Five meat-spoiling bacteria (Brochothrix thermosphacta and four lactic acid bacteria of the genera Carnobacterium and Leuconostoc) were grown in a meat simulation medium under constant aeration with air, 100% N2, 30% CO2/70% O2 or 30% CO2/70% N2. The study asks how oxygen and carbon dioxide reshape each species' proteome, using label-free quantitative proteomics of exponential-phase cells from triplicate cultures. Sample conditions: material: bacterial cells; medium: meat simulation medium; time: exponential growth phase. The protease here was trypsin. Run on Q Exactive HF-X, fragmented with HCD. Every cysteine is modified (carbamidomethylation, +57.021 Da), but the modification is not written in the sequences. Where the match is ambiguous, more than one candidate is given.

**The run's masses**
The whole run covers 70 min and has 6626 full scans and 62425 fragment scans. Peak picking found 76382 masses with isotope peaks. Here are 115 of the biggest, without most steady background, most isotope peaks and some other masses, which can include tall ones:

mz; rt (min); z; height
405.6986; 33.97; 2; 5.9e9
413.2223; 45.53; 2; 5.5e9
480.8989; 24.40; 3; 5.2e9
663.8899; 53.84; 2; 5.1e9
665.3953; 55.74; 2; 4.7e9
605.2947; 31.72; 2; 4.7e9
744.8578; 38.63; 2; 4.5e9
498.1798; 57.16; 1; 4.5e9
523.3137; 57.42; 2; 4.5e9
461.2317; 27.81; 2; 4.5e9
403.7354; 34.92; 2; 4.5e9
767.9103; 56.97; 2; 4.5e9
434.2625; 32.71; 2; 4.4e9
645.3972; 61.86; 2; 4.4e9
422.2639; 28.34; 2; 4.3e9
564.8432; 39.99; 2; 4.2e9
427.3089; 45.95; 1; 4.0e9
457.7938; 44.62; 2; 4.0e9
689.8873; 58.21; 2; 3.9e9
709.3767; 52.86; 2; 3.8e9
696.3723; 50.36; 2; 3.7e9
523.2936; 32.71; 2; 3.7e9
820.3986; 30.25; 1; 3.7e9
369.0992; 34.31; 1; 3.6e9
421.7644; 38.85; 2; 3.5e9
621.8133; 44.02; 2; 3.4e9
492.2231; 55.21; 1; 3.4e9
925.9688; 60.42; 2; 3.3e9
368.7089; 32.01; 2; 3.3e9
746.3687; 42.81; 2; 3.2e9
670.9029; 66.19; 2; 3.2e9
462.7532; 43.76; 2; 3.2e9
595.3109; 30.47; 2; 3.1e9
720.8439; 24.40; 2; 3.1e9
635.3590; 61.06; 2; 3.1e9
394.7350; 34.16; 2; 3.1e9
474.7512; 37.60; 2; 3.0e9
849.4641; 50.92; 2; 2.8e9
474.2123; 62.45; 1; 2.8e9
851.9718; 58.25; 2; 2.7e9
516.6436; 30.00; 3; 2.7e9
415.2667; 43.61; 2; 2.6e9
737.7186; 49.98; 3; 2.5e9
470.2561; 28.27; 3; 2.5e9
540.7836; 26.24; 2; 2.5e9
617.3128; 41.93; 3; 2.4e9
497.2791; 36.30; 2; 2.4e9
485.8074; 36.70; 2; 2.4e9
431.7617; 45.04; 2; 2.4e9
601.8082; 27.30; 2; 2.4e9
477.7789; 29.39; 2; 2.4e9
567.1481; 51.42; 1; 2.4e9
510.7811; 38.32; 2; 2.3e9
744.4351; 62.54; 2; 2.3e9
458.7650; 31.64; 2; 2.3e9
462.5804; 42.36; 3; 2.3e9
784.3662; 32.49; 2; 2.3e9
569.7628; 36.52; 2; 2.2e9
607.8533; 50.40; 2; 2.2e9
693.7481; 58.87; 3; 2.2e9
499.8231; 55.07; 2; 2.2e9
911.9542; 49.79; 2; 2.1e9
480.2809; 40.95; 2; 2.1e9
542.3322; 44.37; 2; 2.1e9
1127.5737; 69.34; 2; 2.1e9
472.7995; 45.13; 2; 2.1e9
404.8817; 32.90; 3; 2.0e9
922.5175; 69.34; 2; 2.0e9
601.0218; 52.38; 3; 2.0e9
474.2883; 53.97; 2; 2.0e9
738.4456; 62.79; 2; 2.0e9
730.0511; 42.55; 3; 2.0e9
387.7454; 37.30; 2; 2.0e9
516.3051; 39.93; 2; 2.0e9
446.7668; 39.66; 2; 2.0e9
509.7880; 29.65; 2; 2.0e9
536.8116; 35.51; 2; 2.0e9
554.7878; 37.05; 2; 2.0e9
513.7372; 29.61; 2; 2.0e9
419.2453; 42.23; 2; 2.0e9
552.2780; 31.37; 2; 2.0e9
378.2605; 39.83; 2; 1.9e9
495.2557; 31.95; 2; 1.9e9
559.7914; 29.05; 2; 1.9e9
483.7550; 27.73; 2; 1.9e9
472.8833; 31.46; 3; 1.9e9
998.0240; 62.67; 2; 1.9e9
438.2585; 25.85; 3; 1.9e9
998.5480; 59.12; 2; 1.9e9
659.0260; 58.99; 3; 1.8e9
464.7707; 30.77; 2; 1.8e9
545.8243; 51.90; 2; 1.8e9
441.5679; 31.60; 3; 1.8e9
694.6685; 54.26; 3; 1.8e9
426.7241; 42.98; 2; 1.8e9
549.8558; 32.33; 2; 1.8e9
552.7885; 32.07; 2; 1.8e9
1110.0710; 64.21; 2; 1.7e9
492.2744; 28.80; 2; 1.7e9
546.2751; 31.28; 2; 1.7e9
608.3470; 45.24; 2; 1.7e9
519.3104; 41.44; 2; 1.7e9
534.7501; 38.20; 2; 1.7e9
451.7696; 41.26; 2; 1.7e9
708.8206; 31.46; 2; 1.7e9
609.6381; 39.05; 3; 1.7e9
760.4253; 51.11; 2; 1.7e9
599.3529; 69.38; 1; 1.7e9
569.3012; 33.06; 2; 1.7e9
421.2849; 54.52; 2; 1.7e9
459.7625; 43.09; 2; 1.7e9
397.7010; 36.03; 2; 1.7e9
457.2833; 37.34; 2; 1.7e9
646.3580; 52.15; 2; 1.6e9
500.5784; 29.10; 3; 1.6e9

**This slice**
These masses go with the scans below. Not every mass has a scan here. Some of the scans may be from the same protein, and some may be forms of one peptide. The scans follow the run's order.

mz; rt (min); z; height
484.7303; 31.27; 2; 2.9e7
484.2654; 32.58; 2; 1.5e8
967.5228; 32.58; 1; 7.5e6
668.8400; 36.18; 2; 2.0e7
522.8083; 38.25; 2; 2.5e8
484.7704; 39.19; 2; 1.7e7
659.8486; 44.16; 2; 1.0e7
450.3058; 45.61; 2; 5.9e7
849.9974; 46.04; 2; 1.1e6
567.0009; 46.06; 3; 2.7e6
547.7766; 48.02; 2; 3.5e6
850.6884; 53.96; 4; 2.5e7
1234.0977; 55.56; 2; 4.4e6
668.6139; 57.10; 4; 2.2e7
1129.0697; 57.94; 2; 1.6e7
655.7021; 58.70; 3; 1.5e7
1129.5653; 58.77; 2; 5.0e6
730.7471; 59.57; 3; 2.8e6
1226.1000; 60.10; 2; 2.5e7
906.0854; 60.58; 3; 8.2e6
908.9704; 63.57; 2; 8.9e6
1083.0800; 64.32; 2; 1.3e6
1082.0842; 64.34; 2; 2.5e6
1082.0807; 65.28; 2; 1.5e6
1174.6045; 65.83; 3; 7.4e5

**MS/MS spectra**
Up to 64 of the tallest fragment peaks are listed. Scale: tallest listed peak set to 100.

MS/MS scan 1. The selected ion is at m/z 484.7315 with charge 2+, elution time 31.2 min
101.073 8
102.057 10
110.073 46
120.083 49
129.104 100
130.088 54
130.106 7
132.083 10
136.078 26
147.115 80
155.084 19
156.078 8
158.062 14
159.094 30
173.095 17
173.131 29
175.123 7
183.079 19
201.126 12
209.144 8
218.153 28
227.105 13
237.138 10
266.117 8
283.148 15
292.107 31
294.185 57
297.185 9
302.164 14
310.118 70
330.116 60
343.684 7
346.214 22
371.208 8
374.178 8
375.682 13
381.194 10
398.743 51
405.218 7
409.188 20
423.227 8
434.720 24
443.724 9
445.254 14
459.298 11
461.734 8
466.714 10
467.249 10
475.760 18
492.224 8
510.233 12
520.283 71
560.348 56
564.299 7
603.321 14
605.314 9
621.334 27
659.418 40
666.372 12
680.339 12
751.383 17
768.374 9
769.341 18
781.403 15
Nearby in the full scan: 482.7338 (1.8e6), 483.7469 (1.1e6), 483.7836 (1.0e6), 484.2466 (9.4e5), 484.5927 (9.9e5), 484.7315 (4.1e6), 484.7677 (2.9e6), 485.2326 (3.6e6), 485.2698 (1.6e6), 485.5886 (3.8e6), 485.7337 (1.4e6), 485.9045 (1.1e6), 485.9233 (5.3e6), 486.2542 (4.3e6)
Interpreted peaks: y1+ +K (147.12); y2+ +F (294.19); y3+ +E (423.23); y4+ +P (520.28); y5+ +T (621.33); y6+ +M[Oxidation] (768.37); y1-H2O+ (129.10); y1-NH3+ (130.09); y3-H2O+ (405.22); y5-H2O+ (603.32); y5-H2O++ (302.16); y6-H2O++ (375.68); b2-H2O+ (183.08); b3-H2O+ (330.12); a1+ (102.06); a2+ (173.10); int PEF (374.18); immonium F (120.08); y1-H2O+ isotope (130.11)
Candidate peptides:
1. EAM[Oxidation]TPEFK | 0.99

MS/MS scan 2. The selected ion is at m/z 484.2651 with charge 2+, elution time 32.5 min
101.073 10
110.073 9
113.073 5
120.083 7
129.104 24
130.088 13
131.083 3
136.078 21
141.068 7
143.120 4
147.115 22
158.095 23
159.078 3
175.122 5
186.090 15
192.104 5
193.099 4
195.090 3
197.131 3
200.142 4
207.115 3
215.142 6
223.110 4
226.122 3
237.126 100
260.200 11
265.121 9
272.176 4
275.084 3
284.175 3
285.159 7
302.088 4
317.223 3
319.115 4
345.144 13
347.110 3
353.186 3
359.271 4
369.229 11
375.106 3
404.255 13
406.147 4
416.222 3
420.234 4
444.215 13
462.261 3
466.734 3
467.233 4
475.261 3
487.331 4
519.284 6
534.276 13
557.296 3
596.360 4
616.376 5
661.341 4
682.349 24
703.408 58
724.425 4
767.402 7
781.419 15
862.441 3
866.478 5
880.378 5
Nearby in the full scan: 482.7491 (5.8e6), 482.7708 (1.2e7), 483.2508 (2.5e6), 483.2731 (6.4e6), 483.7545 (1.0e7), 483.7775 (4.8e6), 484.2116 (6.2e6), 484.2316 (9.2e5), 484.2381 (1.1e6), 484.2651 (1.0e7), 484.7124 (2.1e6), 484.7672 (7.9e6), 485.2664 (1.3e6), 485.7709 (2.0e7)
Interpreted peaks: y1+ +K (147.12); y2+ +I (260.20); y3+ +V (359.27); y4+ +Q (487.33); y5+ +E (616.38); y6+ +S (703.41); y7+ +Y (866.48); b2+ +TY (265.12); y1-H2O+ (129.10); y1-NH3+ (130.09); a2+ (237.13); prec-H2O++ (475.26); int SEQ (345.14); int SEQV (444.22); immonium Q (101.07); immonium Y (136.08)
Candidate peptides:
1. TYSEQVIK | 0.99
Looks chimeric with: NAVYDSGIK (2+, m/z 483.75): b2+ (186.09); b3+ (285.16); y3+ (317.22); y4+ (404.26); y5+ (519.28); y6+ (682.35); y7+ (781.42)

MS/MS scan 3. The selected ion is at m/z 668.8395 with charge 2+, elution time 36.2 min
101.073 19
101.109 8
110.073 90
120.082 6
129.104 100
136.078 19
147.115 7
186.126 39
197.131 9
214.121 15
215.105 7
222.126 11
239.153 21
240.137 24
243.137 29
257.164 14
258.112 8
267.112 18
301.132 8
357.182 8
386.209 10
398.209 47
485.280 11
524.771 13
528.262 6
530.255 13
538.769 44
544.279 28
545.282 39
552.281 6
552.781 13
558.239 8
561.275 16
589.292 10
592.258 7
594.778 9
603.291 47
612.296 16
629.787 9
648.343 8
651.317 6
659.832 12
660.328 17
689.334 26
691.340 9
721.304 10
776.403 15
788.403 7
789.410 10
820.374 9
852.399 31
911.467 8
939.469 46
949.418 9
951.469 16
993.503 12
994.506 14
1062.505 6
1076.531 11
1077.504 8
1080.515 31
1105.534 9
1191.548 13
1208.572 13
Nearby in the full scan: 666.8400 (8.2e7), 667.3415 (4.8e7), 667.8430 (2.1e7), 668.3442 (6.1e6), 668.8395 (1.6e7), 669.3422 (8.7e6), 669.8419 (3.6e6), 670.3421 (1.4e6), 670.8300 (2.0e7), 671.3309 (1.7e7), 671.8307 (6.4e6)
Interpreted peaks: y3+ +HEI (398.21); y4+ +Y (561.28); y6+ +GA (689.33); y7+ +Y (852.40); y8+ +V (951.47); y9+ +E (1080.52); y10+ +Q (1208.57); b2+ +KQ (257.16); b3+ +E (386.21); b4+ +V (485.28); b5+ +Y (648.34); b7+ +GA (776.40); b8+ +Y (939.47); b9+ +H (1076.53); b9++ (538.77); b10++ +E (603.29); y2-H2O+ (243.14); y9-H2O+ (1062.51); y10-NH3+ (1191.55); b2-H2O+ (239.15); b2-NH3+ (240.14); b9-NH3++ (530.26); b10-NH3++ (594.78); a1+ (101.11); prec-H2O++ (659.83); prec-NH3++ (660.33); int QE (258.11); int HE (267.11); int YH (301.13); int QEV (357.18); immonium Q (101.07); immonium H (110.07); immonium Y (136.08)
Candidate peptides:
1. KQEVYGAYHEI | 0.99

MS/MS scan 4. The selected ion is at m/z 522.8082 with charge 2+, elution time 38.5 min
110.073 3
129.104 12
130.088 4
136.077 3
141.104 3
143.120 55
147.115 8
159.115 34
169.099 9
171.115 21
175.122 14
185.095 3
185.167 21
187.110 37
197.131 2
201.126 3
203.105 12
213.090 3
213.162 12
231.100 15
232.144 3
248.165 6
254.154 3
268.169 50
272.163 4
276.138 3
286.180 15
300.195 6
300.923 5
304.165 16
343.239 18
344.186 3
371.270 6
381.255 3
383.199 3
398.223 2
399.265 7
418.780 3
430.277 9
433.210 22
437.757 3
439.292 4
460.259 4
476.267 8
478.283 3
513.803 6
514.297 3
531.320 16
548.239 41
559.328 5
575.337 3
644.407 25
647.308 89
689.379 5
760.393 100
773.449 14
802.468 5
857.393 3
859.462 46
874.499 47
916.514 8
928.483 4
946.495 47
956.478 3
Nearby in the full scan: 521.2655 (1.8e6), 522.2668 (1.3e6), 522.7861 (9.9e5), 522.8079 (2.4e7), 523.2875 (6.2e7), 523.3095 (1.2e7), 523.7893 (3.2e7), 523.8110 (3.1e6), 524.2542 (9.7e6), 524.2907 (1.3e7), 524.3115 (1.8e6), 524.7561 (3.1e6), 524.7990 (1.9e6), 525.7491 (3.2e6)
Interpreted peaks: y1+ +K (147.12); y3+ +PV (343.24); y4+ +S (430.28); y5+ +T (531.32); y6+ +L (644.41); y7+ +E (773.45); y8+ +T (874.50); y8++ (437.76); b2+ +AV (171.12); b3+ +T (272.16); b5+ +EL (514.30); y1-H2O+ (129.10); y1-NH3+ (130.09); y9-H2O++ (478.28); b3-H2O+ (254.15); b4-H2O+ (383.20); a2+ (143.12); prec-H2O++ (513.80); int TEL (344.19)
Candidate peptides:
1. AVTELTSPVK | 0.99
Looks chimeric with: VSVLVDEER (2+, m/z 523.29): y1+ (175.12); b2+ (187.11); b3+ (286.18); y2+ (304.17); b4+ (399.27); y3+ (433.21); y4+ (548.24); y5+ (647.31); y6+ (760.39); y7+ (859.46); y8+ (946.50)

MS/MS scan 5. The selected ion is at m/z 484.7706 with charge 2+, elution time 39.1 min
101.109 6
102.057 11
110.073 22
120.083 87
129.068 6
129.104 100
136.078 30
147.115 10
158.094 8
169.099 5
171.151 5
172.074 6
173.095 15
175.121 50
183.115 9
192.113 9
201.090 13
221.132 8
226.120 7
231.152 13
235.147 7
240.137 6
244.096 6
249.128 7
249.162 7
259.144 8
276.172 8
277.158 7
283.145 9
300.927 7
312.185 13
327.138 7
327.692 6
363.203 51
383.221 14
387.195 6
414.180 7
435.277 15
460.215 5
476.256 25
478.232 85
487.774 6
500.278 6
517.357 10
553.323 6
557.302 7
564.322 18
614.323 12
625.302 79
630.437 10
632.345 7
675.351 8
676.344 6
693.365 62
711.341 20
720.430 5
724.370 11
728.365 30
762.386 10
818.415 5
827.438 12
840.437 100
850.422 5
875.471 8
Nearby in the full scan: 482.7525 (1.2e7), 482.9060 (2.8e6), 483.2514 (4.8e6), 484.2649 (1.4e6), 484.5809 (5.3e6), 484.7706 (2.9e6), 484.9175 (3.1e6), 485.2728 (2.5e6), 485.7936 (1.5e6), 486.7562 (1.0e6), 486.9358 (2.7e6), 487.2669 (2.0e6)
Interpreted peaks: y1+ +R (175.12); y3+ +FI (435.28); y4+ +E (564.32); y5+ +E (693.37); y6+ +F (840.44); b2+ +KF (276.17); y1-NH3+ (158.09); y5-H2O+ (675.35); y5-NH3+ (676.34); b2-NH3+ (259.14); a1+ (101.11); prec-NH3++ (476.26); immonium E (102.06); immonium F (120.08)
Candidate peptides:
1. KFEEFIR | 0.90
2. KFEEFLR | 0.05
These differ only by I and L, which have the same mass.
Looks chimeric with: KEELGGNVFDSTR (3+, m/z 484.58): y3+ (363.20); b3+ (387.20); y4+ (478.23); b4+ (500.28); b5+ (557.30); b6+ (614.32); y5+ (625.30); y6+ (724.37); b7+ (728.37); b8+ (827.44)

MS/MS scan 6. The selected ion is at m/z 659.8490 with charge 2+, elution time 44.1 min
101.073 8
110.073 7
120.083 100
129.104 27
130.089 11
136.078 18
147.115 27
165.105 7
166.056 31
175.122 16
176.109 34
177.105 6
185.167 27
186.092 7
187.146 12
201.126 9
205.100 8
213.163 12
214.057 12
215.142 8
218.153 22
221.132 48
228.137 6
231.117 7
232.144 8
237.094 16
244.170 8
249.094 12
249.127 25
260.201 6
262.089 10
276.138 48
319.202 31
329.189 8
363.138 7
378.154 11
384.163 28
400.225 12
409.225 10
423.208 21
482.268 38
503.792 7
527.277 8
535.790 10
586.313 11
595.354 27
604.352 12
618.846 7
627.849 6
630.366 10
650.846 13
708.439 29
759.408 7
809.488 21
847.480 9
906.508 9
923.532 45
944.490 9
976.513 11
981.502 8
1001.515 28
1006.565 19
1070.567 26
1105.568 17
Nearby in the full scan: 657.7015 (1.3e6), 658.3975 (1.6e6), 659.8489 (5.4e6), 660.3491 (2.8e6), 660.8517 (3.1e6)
Interpreted peaks: y1+ +K (147.12); y2+ +A (218.15); y3+ +T (319.20); y4+ +Y (482.27); y5+ +L (595.35); y6+ +L (708.44); y7+ +T (809.49); y8+ +N (923.53); y9+ +M[Oxidation] (1070.57); y9++ (535.79); y10++ +T (586.31); b2+ +FT (249.13); y1-H2O+ (129.10); y1-NH3+ (130.09); y2-NH3+ (201.13); y8-NH3+ (906.51); y9-CH4SO+ (1006.57); y9-CH4SO++ (503.79); y9-NH3++ (527.28); b2-H2O+ (231.12); b3-H2O+ (378.15); a2+ (221.13); prec-CH4SO++ (627.85); prec-H2O++ (650.85); int TL-CO (187.15); int TL (215.14); int TM[Oxidation] (249.09); int M[Oxidation]N (262.09); int NTL (329.19); int TM[Oxidation]N (363.14); immonium F (120.08); immonium Y (136.08)
Candidate peptides:
1. FTM[Oxidation]NTLLYTAK | 0.99

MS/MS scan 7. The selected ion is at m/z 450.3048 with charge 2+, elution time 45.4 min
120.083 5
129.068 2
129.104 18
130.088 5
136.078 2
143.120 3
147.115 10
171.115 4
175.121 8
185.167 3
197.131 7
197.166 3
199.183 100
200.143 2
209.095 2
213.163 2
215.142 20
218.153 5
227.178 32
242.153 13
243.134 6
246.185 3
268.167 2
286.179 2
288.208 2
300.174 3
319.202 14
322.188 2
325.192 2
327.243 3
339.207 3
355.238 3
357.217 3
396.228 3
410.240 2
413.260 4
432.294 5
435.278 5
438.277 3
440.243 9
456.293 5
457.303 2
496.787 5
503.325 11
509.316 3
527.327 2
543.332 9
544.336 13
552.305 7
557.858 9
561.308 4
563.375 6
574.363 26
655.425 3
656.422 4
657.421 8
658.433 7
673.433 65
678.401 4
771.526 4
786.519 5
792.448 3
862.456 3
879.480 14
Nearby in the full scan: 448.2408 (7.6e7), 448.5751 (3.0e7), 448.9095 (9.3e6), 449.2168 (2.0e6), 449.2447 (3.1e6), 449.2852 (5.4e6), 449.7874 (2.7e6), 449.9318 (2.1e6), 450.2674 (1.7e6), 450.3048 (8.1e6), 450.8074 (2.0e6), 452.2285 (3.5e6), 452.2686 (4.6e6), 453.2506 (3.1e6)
Interpreted peaks: y1+ +K (147.12); y2+ +A (218.15); y3+ +T (319.20); y5+ +AL (503.33); y6+ +A (574.36); y7+ +V (673.43); y8+ +I (786.52); b2+ +LI (227.18); y1-H2O+ (129.10); y1-NH3+ (130.09); y2-H2O+ (200.14); y7-H2O+ (655.43); a2+ (199.18); int VA-CO (143.12); int VA (171.12); int IV-CO (185.17); int LT-H2O (197.13); int IV (213.16); int LT (215.14); int ALT-H2O (268.17); int ALT (286.18); int AALT (357.22)
Candidate peptides:
1. LIVAALTAK | 0.99
Looks chimeric with: AGLLSAPLR (2+, m/z 449.29): b2+ (129.07); y1+ (175.12); b3+ (242.15); y2+ (288.21); b4+ (355.24); y5+ (543.33); y6+ (656.42)

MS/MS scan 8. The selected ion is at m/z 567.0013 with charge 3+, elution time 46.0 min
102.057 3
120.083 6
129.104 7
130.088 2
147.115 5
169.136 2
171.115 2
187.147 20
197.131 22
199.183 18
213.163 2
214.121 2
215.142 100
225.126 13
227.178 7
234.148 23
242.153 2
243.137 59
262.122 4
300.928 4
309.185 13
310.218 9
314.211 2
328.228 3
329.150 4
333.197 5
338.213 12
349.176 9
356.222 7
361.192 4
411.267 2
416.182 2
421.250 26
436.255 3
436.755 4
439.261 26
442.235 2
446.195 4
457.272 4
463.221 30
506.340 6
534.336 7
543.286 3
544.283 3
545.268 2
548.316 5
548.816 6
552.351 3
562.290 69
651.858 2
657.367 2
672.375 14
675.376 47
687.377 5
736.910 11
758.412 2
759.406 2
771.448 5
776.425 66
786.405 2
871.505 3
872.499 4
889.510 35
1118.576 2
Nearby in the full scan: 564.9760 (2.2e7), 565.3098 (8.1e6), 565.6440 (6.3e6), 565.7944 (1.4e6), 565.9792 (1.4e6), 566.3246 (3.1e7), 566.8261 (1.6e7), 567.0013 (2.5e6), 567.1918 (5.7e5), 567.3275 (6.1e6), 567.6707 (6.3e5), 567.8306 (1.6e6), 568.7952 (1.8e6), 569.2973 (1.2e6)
Compared with scan 7, this peptide measures about 799.39 Da heavier. Shared peaks include that scan's b2+ and y1+. Moved by the same mass: scan 7's y3+ to 1118.58 (y10+ here).
Interpreted peaks: y1+ +K (147.12); y10+ (1118.58); y12++ +AL (651.86); y13++ +A (687.38); y14++ +V (736.91); b2+ +LI (227.18); y1-H2O+ (129.10); y1-NH3+ (130.09); a2+ (199.18); immonium E (102.06)
Candidate peptides:
1. LIVAALTAKDDAEQLK | 0.90

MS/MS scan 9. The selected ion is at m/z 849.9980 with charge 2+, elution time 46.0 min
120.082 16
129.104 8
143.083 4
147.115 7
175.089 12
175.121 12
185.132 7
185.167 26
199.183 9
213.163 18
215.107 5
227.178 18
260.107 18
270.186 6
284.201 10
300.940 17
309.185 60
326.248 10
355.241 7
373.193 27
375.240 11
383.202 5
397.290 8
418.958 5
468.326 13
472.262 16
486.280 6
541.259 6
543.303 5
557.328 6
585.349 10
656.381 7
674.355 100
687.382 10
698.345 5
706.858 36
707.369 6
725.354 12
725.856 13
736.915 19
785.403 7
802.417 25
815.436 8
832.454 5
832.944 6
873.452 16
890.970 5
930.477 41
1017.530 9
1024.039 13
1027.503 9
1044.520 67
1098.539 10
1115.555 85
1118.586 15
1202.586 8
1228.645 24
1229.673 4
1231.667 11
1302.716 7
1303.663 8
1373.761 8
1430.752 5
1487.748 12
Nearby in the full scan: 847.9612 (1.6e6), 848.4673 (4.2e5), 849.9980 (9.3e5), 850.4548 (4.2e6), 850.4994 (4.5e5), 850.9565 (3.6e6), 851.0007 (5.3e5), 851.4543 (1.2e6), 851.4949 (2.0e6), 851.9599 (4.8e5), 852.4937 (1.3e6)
The same neutral mass as scan 8, at another charge and at about the same time. Recurring here: that scan's b2+, y1+, y10+, y13++ and y14++.
Interpreted peaks: y1+ +K (147.12); y9+ (1017.53); y10+ +T (1118.59); y11+ +L (1231.67); y12+ +A (1302.72); y13+ +A (1373.76); y13++ (687.38); y14++ +V (736.92); b2+ +LI (227.18); b3+ +V (326.25); b4+ +A (397.29); b5+ +A (468.33); b13++ (656.38); y1-H2O+ (129.10); a2+ (199.18)
Candidate peptides:
1. LIVAALTAKDDAEQLK | 0.90

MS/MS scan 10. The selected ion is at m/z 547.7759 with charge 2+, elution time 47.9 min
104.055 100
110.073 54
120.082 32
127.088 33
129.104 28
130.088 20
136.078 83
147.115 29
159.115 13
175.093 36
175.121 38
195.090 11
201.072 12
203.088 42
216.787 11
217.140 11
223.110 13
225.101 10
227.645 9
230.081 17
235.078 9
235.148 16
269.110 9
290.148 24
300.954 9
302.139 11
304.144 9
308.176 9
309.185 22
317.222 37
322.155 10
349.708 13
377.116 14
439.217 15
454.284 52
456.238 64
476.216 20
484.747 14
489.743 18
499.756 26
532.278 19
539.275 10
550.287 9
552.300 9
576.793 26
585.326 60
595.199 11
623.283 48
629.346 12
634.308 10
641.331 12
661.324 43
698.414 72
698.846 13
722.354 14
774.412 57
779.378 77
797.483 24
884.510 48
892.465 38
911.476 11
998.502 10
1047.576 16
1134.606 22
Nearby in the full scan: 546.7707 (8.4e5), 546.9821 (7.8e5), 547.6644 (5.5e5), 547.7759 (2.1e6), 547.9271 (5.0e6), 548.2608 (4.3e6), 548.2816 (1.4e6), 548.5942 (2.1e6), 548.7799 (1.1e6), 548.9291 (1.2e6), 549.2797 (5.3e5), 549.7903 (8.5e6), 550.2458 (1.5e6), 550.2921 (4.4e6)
Interpreted peaks: y1+ +R (175.12); y2+ +D (290.15); y4+ +GE (476.22); y5+ +F (623.28); y6+ +V (722.35); y7+ +G (779.38); y8+ +I (892.47); b2+ +AM (203.09); a2+ (175.09); immonium M (104.06); immonium F (120.08)
Candidate peptides:
1. AMIGVFGEDR | 0.99
Looks chimeric with: M[Oxidation]NNMSYSVLMHGLK (3+, m/z 547.60): y1+ (147.12); y3+ (317.22); y4+ (454.28); y5+ (585.33); y6+ (698.41); y7+ (797.48); y8+ (884.51); y9+ (1047.58); y10+ (1134.61)

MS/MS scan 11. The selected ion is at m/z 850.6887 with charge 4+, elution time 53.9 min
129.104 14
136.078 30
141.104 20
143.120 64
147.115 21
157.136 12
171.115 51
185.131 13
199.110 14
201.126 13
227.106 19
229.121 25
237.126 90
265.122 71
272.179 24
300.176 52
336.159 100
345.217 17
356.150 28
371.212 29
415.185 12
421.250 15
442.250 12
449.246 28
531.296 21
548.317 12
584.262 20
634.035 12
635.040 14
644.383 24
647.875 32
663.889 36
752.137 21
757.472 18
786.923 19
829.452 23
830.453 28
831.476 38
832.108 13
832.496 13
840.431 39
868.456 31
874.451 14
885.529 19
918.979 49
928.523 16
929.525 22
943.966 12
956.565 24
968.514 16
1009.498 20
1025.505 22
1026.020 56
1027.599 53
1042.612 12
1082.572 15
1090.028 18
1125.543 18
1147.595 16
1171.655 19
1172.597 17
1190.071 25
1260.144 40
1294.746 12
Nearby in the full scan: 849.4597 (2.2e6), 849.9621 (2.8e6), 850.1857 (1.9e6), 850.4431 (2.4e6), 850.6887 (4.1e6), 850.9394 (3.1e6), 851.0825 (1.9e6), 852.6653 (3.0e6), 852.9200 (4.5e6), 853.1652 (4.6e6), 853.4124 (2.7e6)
Interpreted peaks: y1+ +K (147.12); y8+ (831.48); y12+ (1294.75); y12++ (647.88); y14++ +YD (786.92); y15++ +Y (868.46); y16++ +T (918.98); y17++ +V (968.51); y18++ +D (1026.02); y19++ +I (1082.57); y22++ +PEE (1260.14); y22+++ (840.43); b2+ +TY (265.12); b3+ +A (336.16); b4+ +I (449.25); b5+ +V (548.32); y1-H2O+ (129.10); a2+ (237.13); a4+ (421.25); int GL-CO (143.12); int AI-CO (157.14); int GL (171.12); int AI (185.13); int TP (199.11); int VT (201.13); int PE (227.11); int VE (229.12); int PEE (356.15); int PEEID (584.26); immonium Y (136.08)
Candidate peptides:
1. TYAIVETTPEEIDVTYYDPTHKPVGGLNFK with an M+2 precursor | 0.90

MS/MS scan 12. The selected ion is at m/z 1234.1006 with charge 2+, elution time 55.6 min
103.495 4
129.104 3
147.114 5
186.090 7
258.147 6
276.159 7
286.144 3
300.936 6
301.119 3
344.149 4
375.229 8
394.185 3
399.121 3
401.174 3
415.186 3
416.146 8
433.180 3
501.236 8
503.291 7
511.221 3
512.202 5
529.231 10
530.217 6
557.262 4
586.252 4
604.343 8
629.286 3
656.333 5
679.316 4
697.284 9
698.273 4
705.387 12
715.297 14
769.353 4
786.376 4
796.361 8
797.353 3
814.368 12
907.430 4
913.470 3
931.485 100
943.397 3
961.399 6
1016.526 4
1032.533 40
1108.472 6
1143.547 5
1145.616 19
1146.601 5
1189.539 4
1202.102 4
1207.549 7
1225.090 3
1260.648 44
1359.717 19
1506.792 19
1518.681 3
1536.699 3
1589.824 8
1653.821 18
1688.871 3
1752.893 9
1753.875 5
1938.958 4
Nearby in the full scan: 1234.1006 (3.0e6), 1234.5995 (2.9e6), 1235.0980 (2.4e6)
Interpreted peaks: y1+ +K (147.11); y2+ +E (276.16); y3+ +V (375.23); y4+ +Q (503.29); y5+ +T (604.34); y6+ +T (705.39); y8+ +PE (931.49); y9+ +T (1032.53); y10+ +L (1145.62); y11+ +D (1260.65); y12+ +V (1359.72); y13+ +F (1506.79); y14+ +M[Oxidation] (1653.82); y15+ +V (1752.89); y17+ +GE (1938.96); b2+ +GQ (186.09); b3+ +D (301.12); b4+ +D (416.15); b5+ +L (529.23); b6+ +G (586.25); b7+ +E (715.30); b8+ +V (814.37); b9+ +M[Oxidation] (961.40); b10+ +F (1108.47); b11+ +V (1207.55); b14+ +DLT (1536.70); y1-H2O+ (129.10); y2-H2O+ (258.15); y8-H2O+ (913.47); y14-CH4SO+ (1589.82); b4-NH3+ (399.12); b5-H2O+ (511.22); b5-NH3+ (512.20); b7-H2O+ (697.28); b7-NH3+ (698.27); b8-H2O+ (796.36); b9-H2O+ (943.40); b11-CH4SO+ (1143.55); b11-H2O+ (1189.54); b14-H2O+ (1518.68); a5+ (501.24); a8+ (786.38); prec-CH4SO++ (1202.10); prec-H2O++ (1225.09); int DLG (286.14); int DDL (344.15); int VM[Oxidation]F (394.19); int DDLG (401.17); int DLGE (415.19); int GEVM[Oxidation] (433.18); int PETTQ (557.26); int PETTQV (656.33)
Candidate peptides:
1. GQDDLGEVM[Oxidation]FVDLTPETTQVEK | 0.99

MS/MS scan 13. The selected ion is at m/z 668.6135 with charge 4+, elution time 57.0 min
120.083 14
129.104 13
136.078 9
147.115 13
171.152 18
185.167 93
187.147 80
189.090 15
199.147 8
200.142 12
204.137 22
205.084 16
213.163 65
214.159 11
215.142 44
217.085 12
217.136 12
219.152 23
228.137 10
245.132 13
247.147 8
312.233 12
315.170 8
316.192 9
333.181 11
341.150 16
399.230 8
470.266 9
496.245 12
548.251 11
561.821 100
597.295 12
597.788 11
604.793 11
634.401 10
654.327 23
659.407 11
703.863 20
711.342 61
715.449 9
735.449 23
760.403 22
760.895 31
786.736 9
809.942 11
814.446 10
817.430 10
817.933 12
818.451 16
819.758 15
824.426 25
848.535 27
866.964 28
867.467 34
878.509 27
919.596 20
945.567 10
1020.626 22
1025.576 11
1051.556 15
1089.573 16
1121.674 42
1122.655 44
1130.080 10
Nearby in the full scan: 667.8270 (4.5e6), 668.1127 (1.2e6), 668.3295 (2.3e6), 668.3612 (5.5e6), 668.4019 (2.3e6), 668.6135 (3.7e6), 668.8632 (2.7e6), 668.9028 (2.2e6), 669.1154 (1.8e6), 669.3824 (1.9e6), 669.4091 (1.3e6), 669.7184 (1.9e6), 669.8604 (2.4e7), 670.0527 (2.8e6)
Interpreted peaks: y1+ +K (147.12); y2+ +G (204.14); y3+ +E (333.18); y4+ +Y (496.25); y5+ +T (597.30); y6+ +N (711.34); y7+ +I (824.43); b2+ +VL (213.16); b3+ +V (312.23); b12++ (654.33); b13++ +V (703.86); b14++ +L (760.40); b15++ +V (809.94); y1-H2O+ (129.10); y3-H2O+ (315.17); a2+ (185.17); immonium Y (136.08)
Candidate peptides:
1. VLVVSDNHGDRDVLVDLINTYEGK with an M+1 precursor | 0.99

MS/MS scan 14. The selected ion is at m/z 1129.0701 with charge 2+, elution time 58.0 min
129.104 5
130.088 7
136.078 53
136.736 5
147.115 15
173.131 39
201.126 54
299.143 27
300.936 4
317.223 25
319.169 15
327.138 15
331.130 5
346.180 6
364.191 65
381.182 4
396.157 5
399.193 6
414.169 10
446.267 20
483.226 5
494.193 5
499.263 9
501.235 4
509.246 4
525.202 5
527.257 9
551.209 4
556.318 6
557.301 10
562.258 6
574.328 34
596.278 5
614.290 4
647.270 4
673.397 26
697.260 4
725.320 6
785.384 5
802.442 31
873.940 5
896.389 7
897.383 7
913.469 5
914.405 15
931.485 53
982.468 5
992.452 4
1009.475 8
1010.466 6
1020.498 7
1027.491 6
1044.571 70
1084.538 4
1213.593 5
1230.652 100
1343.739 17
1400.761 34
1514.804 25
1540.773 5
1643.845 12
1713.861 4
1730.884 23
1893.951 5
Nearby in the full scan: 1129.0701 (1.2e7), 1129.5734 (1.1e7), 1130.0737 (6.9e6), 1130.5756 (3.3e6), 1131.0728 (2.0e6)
Interpreted peaks: y1+ +K (147.12); y3+ +GI (317.22); y4+ +E (446.27); y5+ +Q (574.33); y6+ +V (673.40); y7+ +E (802.44); y8+ +E (931.49); y9+ +L (1044.57); y10+ +W (1230.65); y11+ +L (1343.74); y12+ +G (1400.76); y13+ +N (1514.80); y14+ +E (1643.85); y15+ +S (1730.88); y16+ +Y (1893.95); b2+ +TV (201.13); b3+ +Y (364.19); b4+ +Y (527.26); b5+ +S (614.29); b8+ +ENG (914.41); b9+ +L (1027.49); y1-H2O+ (129.10); y1-NH3+ (130.09); y5-H2O+ (556.32); y5-NH3+ (557.30); y8-H2O+ (913.47); y15-NH3+ (1713.86); y17-NH3++ (1020.50); b3-H2O+ (346.18); b4-H2O+ (509.25); b5-H2O+ (596.28); b6-H2O+ (725.32); b8-H2O+ (896.39); b8-NH3+ (897.38); b9-H2O+ (1009.48); b9-NH3+ (1010.47); a2+ (173.13); a4+ (499.26); int YY-CO (299.14); int YY (327.14); int SEN (331.13); int YYS-H2O (396.16); int YYS (414.17); int YSEN (494.19); immonium Y (136.08)
Candidate peptides:
1. TVYYSENGLWLEEVQEGIK | 0.99

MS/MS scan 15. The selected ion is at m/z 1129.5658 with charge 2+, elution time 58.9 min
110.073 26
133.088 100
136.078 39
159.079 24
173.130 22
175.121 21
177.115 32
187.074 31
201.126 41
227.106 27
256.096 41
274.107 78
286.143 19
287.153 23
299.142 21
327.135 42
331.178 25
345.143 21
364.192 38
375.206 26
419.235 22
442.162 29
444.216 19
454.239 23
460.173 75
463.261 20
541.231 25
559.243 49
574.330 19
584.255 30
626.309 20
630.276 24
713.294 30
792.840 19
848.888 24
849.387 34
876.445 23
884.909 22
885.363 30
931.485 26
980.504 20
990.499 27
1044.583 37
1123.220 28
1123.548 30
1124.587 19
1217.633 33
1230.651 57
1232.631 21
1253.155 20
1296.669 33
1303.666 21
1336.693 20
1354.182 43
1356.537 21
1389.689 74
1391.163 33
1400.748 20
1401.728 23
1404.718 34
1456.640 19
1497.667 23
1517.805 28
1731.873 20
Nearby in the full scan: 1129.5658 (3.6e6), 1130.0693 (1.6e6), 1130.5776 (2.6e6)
Against scan 14, this peptide measures about 0.99 Da heavier. Shared peaks include that scan's b2+, b3+, y5+, y8+, y9+, y10+ and y12+. Shifted by that mass: that scan's y15+ to 1731.87.
Interpreted peaks: y5+ (574.33); y8+ +EEV (931.49); y9+ +L (1044.58); y10+ +W (1230.65); y12+ +GL (1400.75); y15+ +SEN[Deamidated] (1731.87); b2+ +TV (201.13); b3+ +Y (364.19); a2+ (173.13); immonium Y (136.08)
Candidate peptides:
1. TVYYSEN[Deamidated]GLWLEEVQEGIK | 0.85

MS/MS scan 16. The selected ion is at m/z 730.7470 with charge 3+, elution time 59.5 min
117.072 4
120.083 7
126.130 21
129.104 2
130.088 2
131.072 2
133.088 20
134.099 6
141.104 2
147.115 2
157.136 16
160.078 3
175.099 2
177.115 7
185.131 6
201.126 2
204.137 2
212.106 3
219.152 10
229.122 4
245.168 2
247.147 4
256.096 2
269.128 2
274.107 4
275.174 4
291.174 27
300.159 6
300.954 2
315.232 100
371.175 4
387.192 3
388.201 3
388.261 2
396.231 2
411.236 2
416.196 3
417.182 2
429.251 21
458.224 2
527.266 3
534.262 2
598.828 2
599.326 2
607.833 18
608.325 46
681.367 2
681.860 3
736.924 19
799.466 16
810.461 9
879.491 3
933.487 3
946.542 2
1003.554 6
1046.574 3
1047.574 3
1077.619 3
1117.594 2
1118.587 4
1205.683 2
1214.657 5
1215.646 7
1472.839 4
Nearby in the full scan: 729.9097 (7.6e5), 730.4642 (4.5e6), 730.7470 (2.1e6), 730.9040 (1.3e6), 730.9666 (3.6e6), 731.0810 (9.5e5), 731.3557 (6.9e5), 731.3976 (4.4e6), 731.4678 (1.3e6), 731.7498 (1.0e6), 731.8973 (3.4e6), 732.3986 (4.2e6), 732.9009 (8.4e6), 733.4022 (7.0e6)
Interpreted peaks: y1+ +K (147.12); y2+ +G (204.14); y3+ +A (275.17); y4+ +I (388.26); y11+ (1077.62); y12+ +Q (1205.68); y15+ +PGI (1472.84); y15++ (736.92); y16++ +F (810.46); y20++ (1003.55); b2+ +AL (185.13); b3+ +N[Deamidated] (300.16); b4+ +S (387.19); y1-H2O+ (129.10); y1-NH3+ (130.09); y9-NH3+ (946.54); a2+ (157.14); int GGP (212.11); int N[Deamidated]SA-H2O (256.10); int N[Deamidated]SA (274.11); int PGIQ (396.23); immonium F (120.08)
Candidate peptides:
1. ALN[Deamidated]SAIFPGIQGGPLEHVIAGK | 0.99

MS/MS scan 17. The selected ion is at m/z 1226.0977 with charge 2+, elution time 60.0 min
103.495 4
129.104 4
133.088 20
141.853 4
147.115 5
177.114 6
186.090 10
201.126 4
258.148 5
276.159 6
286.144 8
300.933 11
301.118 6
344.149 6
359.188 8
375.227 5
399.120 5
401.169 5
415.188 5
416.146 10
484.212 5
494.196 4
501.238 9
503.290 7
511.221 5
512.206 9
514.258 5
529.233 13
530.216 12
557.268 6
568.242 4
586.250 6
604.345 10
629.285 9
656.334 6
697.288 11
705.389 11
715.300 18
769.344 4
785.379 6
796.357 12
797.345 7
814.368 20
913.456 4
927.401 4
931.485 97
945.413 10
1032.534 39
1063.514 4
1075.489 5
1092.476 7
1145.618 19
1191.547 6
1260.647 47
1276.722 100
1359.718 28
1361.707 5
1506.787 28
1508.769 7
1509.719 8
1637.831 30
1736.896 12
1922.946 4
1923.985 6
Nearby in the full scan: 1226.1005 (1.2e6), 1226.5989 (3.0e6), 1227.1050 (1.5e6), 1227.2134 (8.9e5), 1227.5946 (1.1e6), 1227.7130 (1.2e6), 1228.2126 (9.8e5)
Compared with scan 12, this peptide measures about 16.01 Da lighter. The peaks in common include that scan's y4+, y6+, y8+, y9+, y10+, y11+, y12+ and y13+. Shifted by that mass: scan 12's b9+ to 945.41, b10+ to 1092.48, b11+ to 1191.55, y14+ to 1637.83, y15+ to 1736.90.
Interpreted peaks: y1+ +K (147.12); y2+ +E (276.16); y3+ +V (375.23); y4+ +Q (503.29); y6+ +TT (705.39); y8+ +PE (931.49); y9+ +T (1032.53); y10+ +L (1145.62); y11+ +D (1260.65); y12+ +V (1359.72); y13+ +F (1506.79); y14+ +M (1637.83); y15+ +V (1736.90); b2+ +GQ (186.09); b3+ +D (301.12); b4+ +D (416.15); b5+ +L (529.23); b6+ +G (586.25); b7+ +E (715.30); b8+ +V (814.37); b9+ +M (945.41); b10+ +F (1092.48); b11+ +V (1191.55); y1-H2O+ (129.10); y2-H2O+ (258.15); b4-NH3+ (399.12); b5-H2O+ (511.22); b5-NH3+ (512.21); b6-H2O+ (568.24); b7-H2O+ (697.29); b8-H2O+ (796.36); b8-NH3+ (797.35); b9-H2O+ (927.40); a5+ (501.24); int DLG (286.14); int DDL (344.15); int DDLG (401.17); int DLGE (415.19); int PETTQ (557.27); int PETTQV (656.33)
Candidate peptides:
1. GQDDLGEVMFVDLTPETTQVEK | 0.99

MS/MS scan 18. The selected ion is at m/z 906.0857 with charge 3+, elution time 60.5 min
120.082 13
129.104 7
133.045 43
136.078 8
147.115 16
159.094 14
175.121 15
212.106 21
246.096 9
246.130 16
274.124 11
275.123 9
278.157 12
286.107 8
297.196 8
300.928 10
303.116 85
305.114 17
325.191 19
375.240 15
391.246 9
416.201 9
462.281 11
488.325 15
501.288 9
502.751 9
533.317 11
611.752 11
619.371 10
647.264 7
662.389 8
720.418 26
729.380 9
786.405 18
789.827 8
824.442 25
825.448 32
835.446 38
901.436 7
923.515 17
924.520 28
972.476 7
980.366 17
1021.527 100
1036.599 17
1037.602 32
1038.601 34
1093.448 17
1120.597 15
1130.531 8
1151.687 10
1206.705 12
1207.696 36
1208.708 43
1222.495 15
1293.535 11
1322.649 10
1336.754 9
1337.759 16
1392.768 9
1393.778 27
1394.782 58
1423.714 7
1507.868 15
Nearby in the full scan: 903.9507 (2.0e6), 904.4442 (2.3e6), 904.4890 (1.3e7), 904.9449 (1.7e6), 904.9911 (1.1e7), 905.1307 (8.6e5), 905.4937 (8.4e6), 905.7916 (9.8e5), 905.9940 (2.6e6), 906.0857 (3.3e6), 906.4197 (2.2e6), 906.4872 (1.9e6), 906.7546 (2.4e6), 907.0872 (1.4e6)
Interpreted peaks: y1+ +R (175.12); y3+ +TV (375.24); y4+ +L (488.33); y5+ +M (619.37); y6+ +T (720.42); y7+ +D (835.45); y8+ +W (1021.53); y9+ +V (1120.60); y11+ +DS (1322.65); y12+ +T (1423.71); b8+ (980.37); b9+ +L (1093.45); b10+ +E (1222.50); b10++ (611.75); b11+ +A (1293.54); b11++ (647.26); y8-NH3++ (502.75); b14-H2O++ (789.83); immonium F (120.08); immonium C(cam) (133.05); immonium W (159.09)
Candidate peptides:
1. FFHCGDSELEATDSVWDTMLTVR | 0.99

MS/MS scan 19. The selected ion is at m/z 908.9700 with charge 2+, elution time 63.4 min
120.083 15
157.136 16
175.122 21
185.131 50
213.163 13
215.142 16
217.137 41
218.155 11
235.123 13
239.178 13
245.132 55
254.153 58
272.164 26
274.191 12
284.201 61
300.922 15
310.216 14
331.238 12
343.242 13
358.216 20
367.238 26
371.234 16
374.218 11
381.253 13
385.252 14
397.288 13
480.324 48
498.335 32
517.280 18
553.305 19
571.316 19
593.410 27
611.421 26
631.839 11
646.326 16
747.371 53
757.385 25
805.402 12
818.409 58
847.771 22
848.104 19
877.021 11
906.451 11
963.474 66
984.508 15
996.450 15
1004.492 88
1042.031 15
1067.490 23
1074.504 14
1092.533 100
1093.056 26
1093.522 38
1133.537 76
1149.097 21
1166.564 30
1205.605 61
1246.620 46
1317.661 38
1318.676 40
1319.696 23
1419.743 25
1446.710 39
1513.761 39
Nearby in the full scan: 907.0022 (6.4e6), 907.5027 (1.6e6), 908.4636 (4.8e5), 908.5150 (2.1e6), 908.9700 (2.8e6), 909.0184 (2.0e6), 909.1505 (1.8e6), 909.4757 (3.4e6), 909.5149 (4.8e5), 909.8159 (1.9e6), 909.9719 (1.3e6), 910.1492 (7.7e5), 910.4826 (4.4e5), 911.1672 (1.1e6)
Interpreted peaks: y1+ +R (175.12); y2+ +V (274.19); y4+ +NE (517.28); y5+ +E (646.33); y6+ +T (747.37); y7+ +A (818.41); y8+ +W (1004.49); y9+ +E (1133.54); y10+ +L (1246.62); y11+ +A (1317.66); y12+ +E (1446.71); b3+ +GTL (272.16); b4+ +V (371.23); b6+ +EA (571.32); b3-H2O+ (254.15); b6-H2O+ (553.31)
Candidate peptides:
1. GTLVEALEWATENEVR | 0.99
Looks chimeric with: IAVLTLIEGTTDEEIAK (2+, m/z 908.51): b2+ (185.13); y2+ (218.16); b3+ (284.20); y3+ (331.24); b4+ (397.29); b5+ (498.34); b6+ (611.42); y7+ (805.40); y8+ (906.45); y9+ (963.47); y11+ (1205.61); y13+ (1419.74)

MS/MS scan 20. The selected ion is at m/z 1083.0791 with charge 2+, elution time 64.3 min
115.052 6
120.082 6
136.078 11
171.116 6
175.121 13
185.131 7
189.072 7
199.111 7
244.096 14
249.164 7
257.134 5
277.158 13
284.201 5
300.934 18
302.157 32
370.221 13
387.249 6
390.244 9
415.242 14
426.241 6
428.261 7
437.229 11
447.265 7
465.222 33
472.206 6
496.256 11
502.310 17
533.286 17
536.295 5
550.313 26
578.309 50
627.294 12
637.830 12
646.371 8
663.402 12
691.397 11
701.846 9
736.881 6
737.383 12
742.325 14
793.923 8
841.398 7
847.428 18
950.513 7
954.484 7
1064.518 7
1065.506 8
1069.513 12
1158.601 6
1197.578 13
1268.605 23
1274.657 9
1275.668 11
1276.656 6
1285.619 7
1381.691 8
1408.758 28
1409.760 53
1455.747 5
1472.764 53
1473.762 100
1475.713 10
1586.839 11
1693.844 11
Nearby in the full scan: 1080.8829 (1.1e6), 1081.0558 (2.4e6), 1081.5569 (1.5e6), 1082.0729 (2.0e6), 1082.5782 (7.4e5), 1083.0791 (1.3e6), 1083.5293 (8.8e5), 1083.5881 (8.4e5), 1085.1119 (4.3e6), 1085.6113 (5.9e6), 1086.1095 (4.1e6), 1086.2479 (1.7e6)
Interpreted peaks: y1+ +R (175.12); y4+ +M[Oxidation]TI (536.30); y9+ (1064.52); y11+ +PI (1274.66); y11++ (637.83); y13+ +PT (1472.76); y13++ (736.88); b2+ +GM (189.07); b3+ +L (302.16); b4+ +Y (465.22); b5+ +L (578.31); b6+ +I (691.40); y13-CH4SO+ (1408.76); y13-NH3+ (1455.75); a4+ (437.23); a5+ (550.31); a6+ (663.40); int LYL (390.24); int NLED (472.21); immonium Y (136.08); y13++ isotope (737.38); y11+ isotope (1275.67); y13-CH4SO+ isotope (1409.76); y13+ isotope (1473.76)
Candidate peptides:
1. GMLYLIPTPIGNLEDM[Oxidation]TIR with an M+2 precursor | 0.99

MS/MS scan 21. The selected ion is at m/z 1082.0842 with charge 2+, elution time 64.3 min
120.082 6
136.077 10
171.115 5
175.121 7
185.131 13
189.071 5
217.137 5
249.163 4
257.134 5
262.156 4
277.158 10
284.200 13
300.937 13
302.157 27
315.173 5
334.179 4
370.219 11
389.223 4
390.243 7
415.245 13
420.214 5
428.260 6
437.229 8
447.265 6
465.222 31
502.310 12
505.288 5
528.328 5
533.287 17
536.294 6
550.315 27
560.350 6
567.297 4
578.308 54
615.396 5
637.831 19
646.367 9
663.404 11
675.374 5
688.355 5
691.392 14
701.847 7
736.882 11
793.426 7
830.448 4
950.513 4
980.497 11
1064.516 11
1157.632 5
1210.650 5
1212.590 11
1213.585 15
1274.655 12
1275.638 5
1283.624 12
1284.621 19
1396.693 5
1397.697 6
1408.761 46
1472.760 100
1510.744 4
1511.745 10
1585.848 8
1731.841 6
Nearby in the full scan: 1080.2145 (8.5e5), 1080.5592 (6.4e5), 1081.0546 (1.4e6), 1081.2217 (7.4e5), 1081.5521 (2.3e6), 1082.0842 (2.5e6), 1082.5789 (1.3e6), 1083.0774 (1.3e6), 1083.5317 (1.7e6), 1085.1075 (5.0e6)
Interpreted peaks: y1+ +R (175.12); y4+ +M[Oxidation]TI (536.29); y9+ (1064.52); y11+ +PI (1274.66); y11++ (637.83); y12++ +T (688.36); y13+ +P (1472.76); y13++ (736.88); y14+ +I (1585.85); y14++ (793.43); b2+ +GM (189.07); b3+ +L (302.16); b4+ +Y (465.22); b5+ +L (578.31); b6+ +I (691.39); y11-CH4SO+ (1210.65); y13-CH4SO+ (1408.76); a4+ (437.23); a5+ (550.32); int IG (171.12); int LY-CO (249.16); int LY (277.16); int LYL (390.24); immonium Y (136.08)
Candidate peptides:
1. GMLYLIPTPIGNLEDM[Oxidation]TIR | 0.90

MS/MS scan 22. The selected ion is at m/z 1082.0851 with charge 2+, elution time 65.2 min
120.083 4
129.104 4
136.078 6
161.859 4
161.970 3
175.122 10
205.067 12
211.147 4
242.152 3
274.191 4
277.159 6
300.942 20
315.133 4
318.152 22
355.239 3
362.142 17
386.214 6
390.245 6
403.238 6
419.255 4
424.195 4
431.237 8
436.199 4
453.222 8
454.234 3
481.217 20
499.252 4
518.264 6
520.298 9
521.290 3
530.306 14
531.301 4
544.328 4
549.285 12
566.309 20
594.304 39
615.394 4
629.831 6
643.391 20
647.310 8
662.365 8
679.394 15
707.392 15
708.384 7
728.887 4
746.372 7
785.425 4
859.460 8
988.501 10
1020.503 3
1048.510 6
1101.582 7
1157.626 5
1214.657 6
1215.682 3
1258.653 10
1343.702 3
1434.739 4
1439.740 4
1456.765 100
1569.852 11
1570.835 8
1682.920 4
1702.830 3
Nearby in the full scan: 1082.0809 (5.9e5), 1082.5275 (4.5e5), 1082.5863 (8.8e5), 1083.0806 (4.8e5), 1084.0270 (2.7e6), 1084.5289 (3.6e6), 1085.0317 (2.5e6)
Interpreted peaks: y1+ +R (175.12); y4+ +MTI (520.30); y9+ (1048.51); y11+ +PI (1258.65); y11++ (629.83); y13+ +PT (1456.77); y13++ (728.89); y14+ +I (1569.85); y14++ (785.43); y15+ +L (1682.92); b2+ +GM[Oxidation] (205.07); b3+ +L (318.15); b4+ +Y (481.22); b5+ +L (594.30); b6+ +I (707.39); y13-NH3+ (1439.74); b5-CH4SO+ (530.31); b6-CH4SO+ (643.39); a4+ (453.22); a5+ (566.31); a6+ (679.39); int IP (211.15); int LY (277.16); int LYL (390.25); int M[Oxidation]LY (424.20); immonium Y (136.08)
Candidate peptides:
1. GM[Oxidation]LYLIPTPIGNLEDMTIR | 0.90

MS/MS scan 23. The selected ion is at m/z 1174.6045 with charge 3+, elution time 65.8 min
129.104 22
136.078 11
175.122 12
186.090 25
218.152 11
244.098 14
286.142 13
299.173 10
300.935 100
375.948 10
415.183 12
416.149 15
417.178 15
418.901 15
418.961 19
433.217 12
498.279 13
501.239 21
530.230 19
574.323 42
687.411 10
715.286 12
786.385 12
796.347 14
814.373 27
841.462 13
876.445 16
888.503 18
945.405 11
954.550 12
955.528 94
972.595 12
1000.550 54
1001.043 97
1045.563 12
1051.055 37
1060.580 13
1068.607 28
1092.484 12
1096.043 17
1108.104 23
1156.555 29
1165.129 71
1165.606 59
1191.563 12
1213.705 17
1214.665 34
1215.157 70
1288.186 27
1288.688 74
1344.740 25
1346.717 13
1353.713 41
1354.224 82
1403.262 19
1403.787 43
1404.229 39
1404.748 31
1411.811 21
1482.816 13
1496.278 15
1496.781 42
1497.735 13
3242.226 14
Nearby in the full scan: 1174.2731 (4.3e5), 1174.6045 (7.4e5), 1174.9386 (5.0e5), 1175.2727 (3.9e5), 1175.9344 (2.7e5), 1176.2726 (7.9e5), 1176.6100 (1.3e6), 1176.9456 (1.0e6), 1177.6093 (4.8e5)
Interpreted peaks: y2+ +AK (218.15); y6+ (574.32); y7+ +I (687.41); y10+ +ATL (972.60); y13+ +EKD (1344.74); y19++ (1000.55); y20++ +T (1051.06); y22++ +DL (1165.13); y23++ +V (1214.67); y24++ +F (1288.19); y25++ +M (1353.71); y26++ +V (1403.26); y28++ +GE (1496.28); b2+ +GQ (186.09); b4+ +DD (416.15); b7+ +LGE (715.29); b8+ +V (814.37); b9+ +M (945.41); b10+ +F (1092.48); b11+ +V (1191.56); y1-H2O+ (129.10); y10-H2O+ (954.55); y10-NH3+ (955.53); b8-H2O+ (796.35); int DLG (286.14); y19++ isotope (1001.04); y23++ isotope (1215.16); y24++ isotope (1288.69); y25++ isotope (1354.22); y28++ isotope (1496.78)
Candidate peptides:
1. GQDDLGEVMFVDLTPETTQVEKDATLIGVEAAK with an M+2 precursor | 0.90

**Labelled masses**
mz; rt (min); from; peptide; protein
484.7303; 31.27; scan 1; EAM[Oxidation]TPEFK; glyA
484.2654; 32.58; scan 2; TYSEQVIK; glyA
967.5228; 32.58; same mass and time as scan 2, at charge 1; TYSEQVIK; glyA
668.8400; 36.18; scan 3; KQEVYGAYHEI; rsmI
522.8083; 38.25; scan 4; AVTELTSPVK; Glycine cleavage system protein H (A0AAW9K459)
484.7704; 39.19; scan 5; KFEEFIR; rsmI
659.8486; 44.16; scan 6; FTM[Oxidation]NTLLYTAK; Phosphoesterase (A0AAW9JRY5)
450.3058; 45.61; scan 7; LIVAALTAK; glyA
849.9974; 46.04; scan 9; LIVAALTAKDDAEQLK; glyA
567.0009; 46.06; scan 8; LIVAALTAKDDAEQLK; glyA
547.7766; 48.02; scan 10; AMIGVFGEDR; rsmI
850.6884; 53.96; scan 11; TYAIVETTPEEIDVTYYDPTHKPVGGLNFK with an M+2 precursor; Phosphoesterase (A0AAW9JRY5)
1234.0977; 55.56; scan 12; GQDDLGEVM[Oxidation]FVDLTPETTQVEK; Glycine cleavage system protein H (A0AAW9K459)
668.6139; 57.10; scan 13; VLVVSDNHGDRDVLVDLINTYEGK with an M+1 precursor; Phosphoesterase (A0AAW9JRY5)
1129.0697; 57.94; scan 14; TVYYSENGLWLEEVQEGIK; Glycine cleavage system protein H (A0AAW9K459)
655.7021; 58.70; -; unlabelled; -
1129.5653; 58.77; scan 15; TVYYSEN[Deamidated]GLWLEEVQEGIK; Glycine cleavage system protein H (A0AAW9K459)
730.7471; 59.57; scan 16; ALN[Deamidated]SAIFPGIQGGPLEHVIAGK; glyA
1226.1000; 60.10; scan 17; GQDDLGEVMFVDLTPETTQVEK; Glycine cleavage system protein H (A0AAW9K459)
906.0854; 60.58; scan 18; FFHCGDSELEATDSVWDTMLTVR; Phosphoesterase (A0AAW9JRY5)
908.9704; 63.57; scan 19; GTLVEALEWATENEVR; rsmI
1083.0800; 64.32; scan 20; GMLYLIPTPIGNLEDM[Oxidation]TIR with an M+2 precursor; rsmI
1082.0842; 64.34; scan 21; GMLYLIPTPIGNLEDM[Oxidation]TIR; rsmI
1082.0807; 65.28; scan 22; GM[Oxidation]LYLIPTPIGNLEDMTIR; rsmI
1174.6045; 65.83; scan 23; GQDDLGEVMFVDLTPETTQVEKDATLIGVEAAK with an M+2 precursor; Glycine cleavage system protein H (A0AAW9K459)

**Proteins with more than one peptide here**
- Scans 1, 2, 7, 8, 9 and 16: 5 peptides of Serine hydroxymethyltransferase (glyA, A0AAW9JP78). These scans cover residues 244-265, 271-286 and 378-393 of its 413 residues.
- Scans 3, 5, 10, 19, 20, 21 and 22: 5 peptides of Ribosomal RNA small subunit methyltransferase I (rsmI, A0AAW9JRN8). These scans cover residues 13-31, 182-191, 202-224 and 282-292 of its 292 residues.
- Scans 4, 12, 14, 15, 17 and 23: 4 peptides of Glycine cleavage system protein H (RAK27_00460, A0AAW9K459). These scans cover residues 2-20 and 27-69 of its 114 residues.
- Scans 6, 11, 13 and 18: 4 peptides of Phosphoesterase (RAK27_06850, A0AAW9JRY5). These scans cover residues 3-26, 30-52, 86-96 and 139-168 of its 171 residues.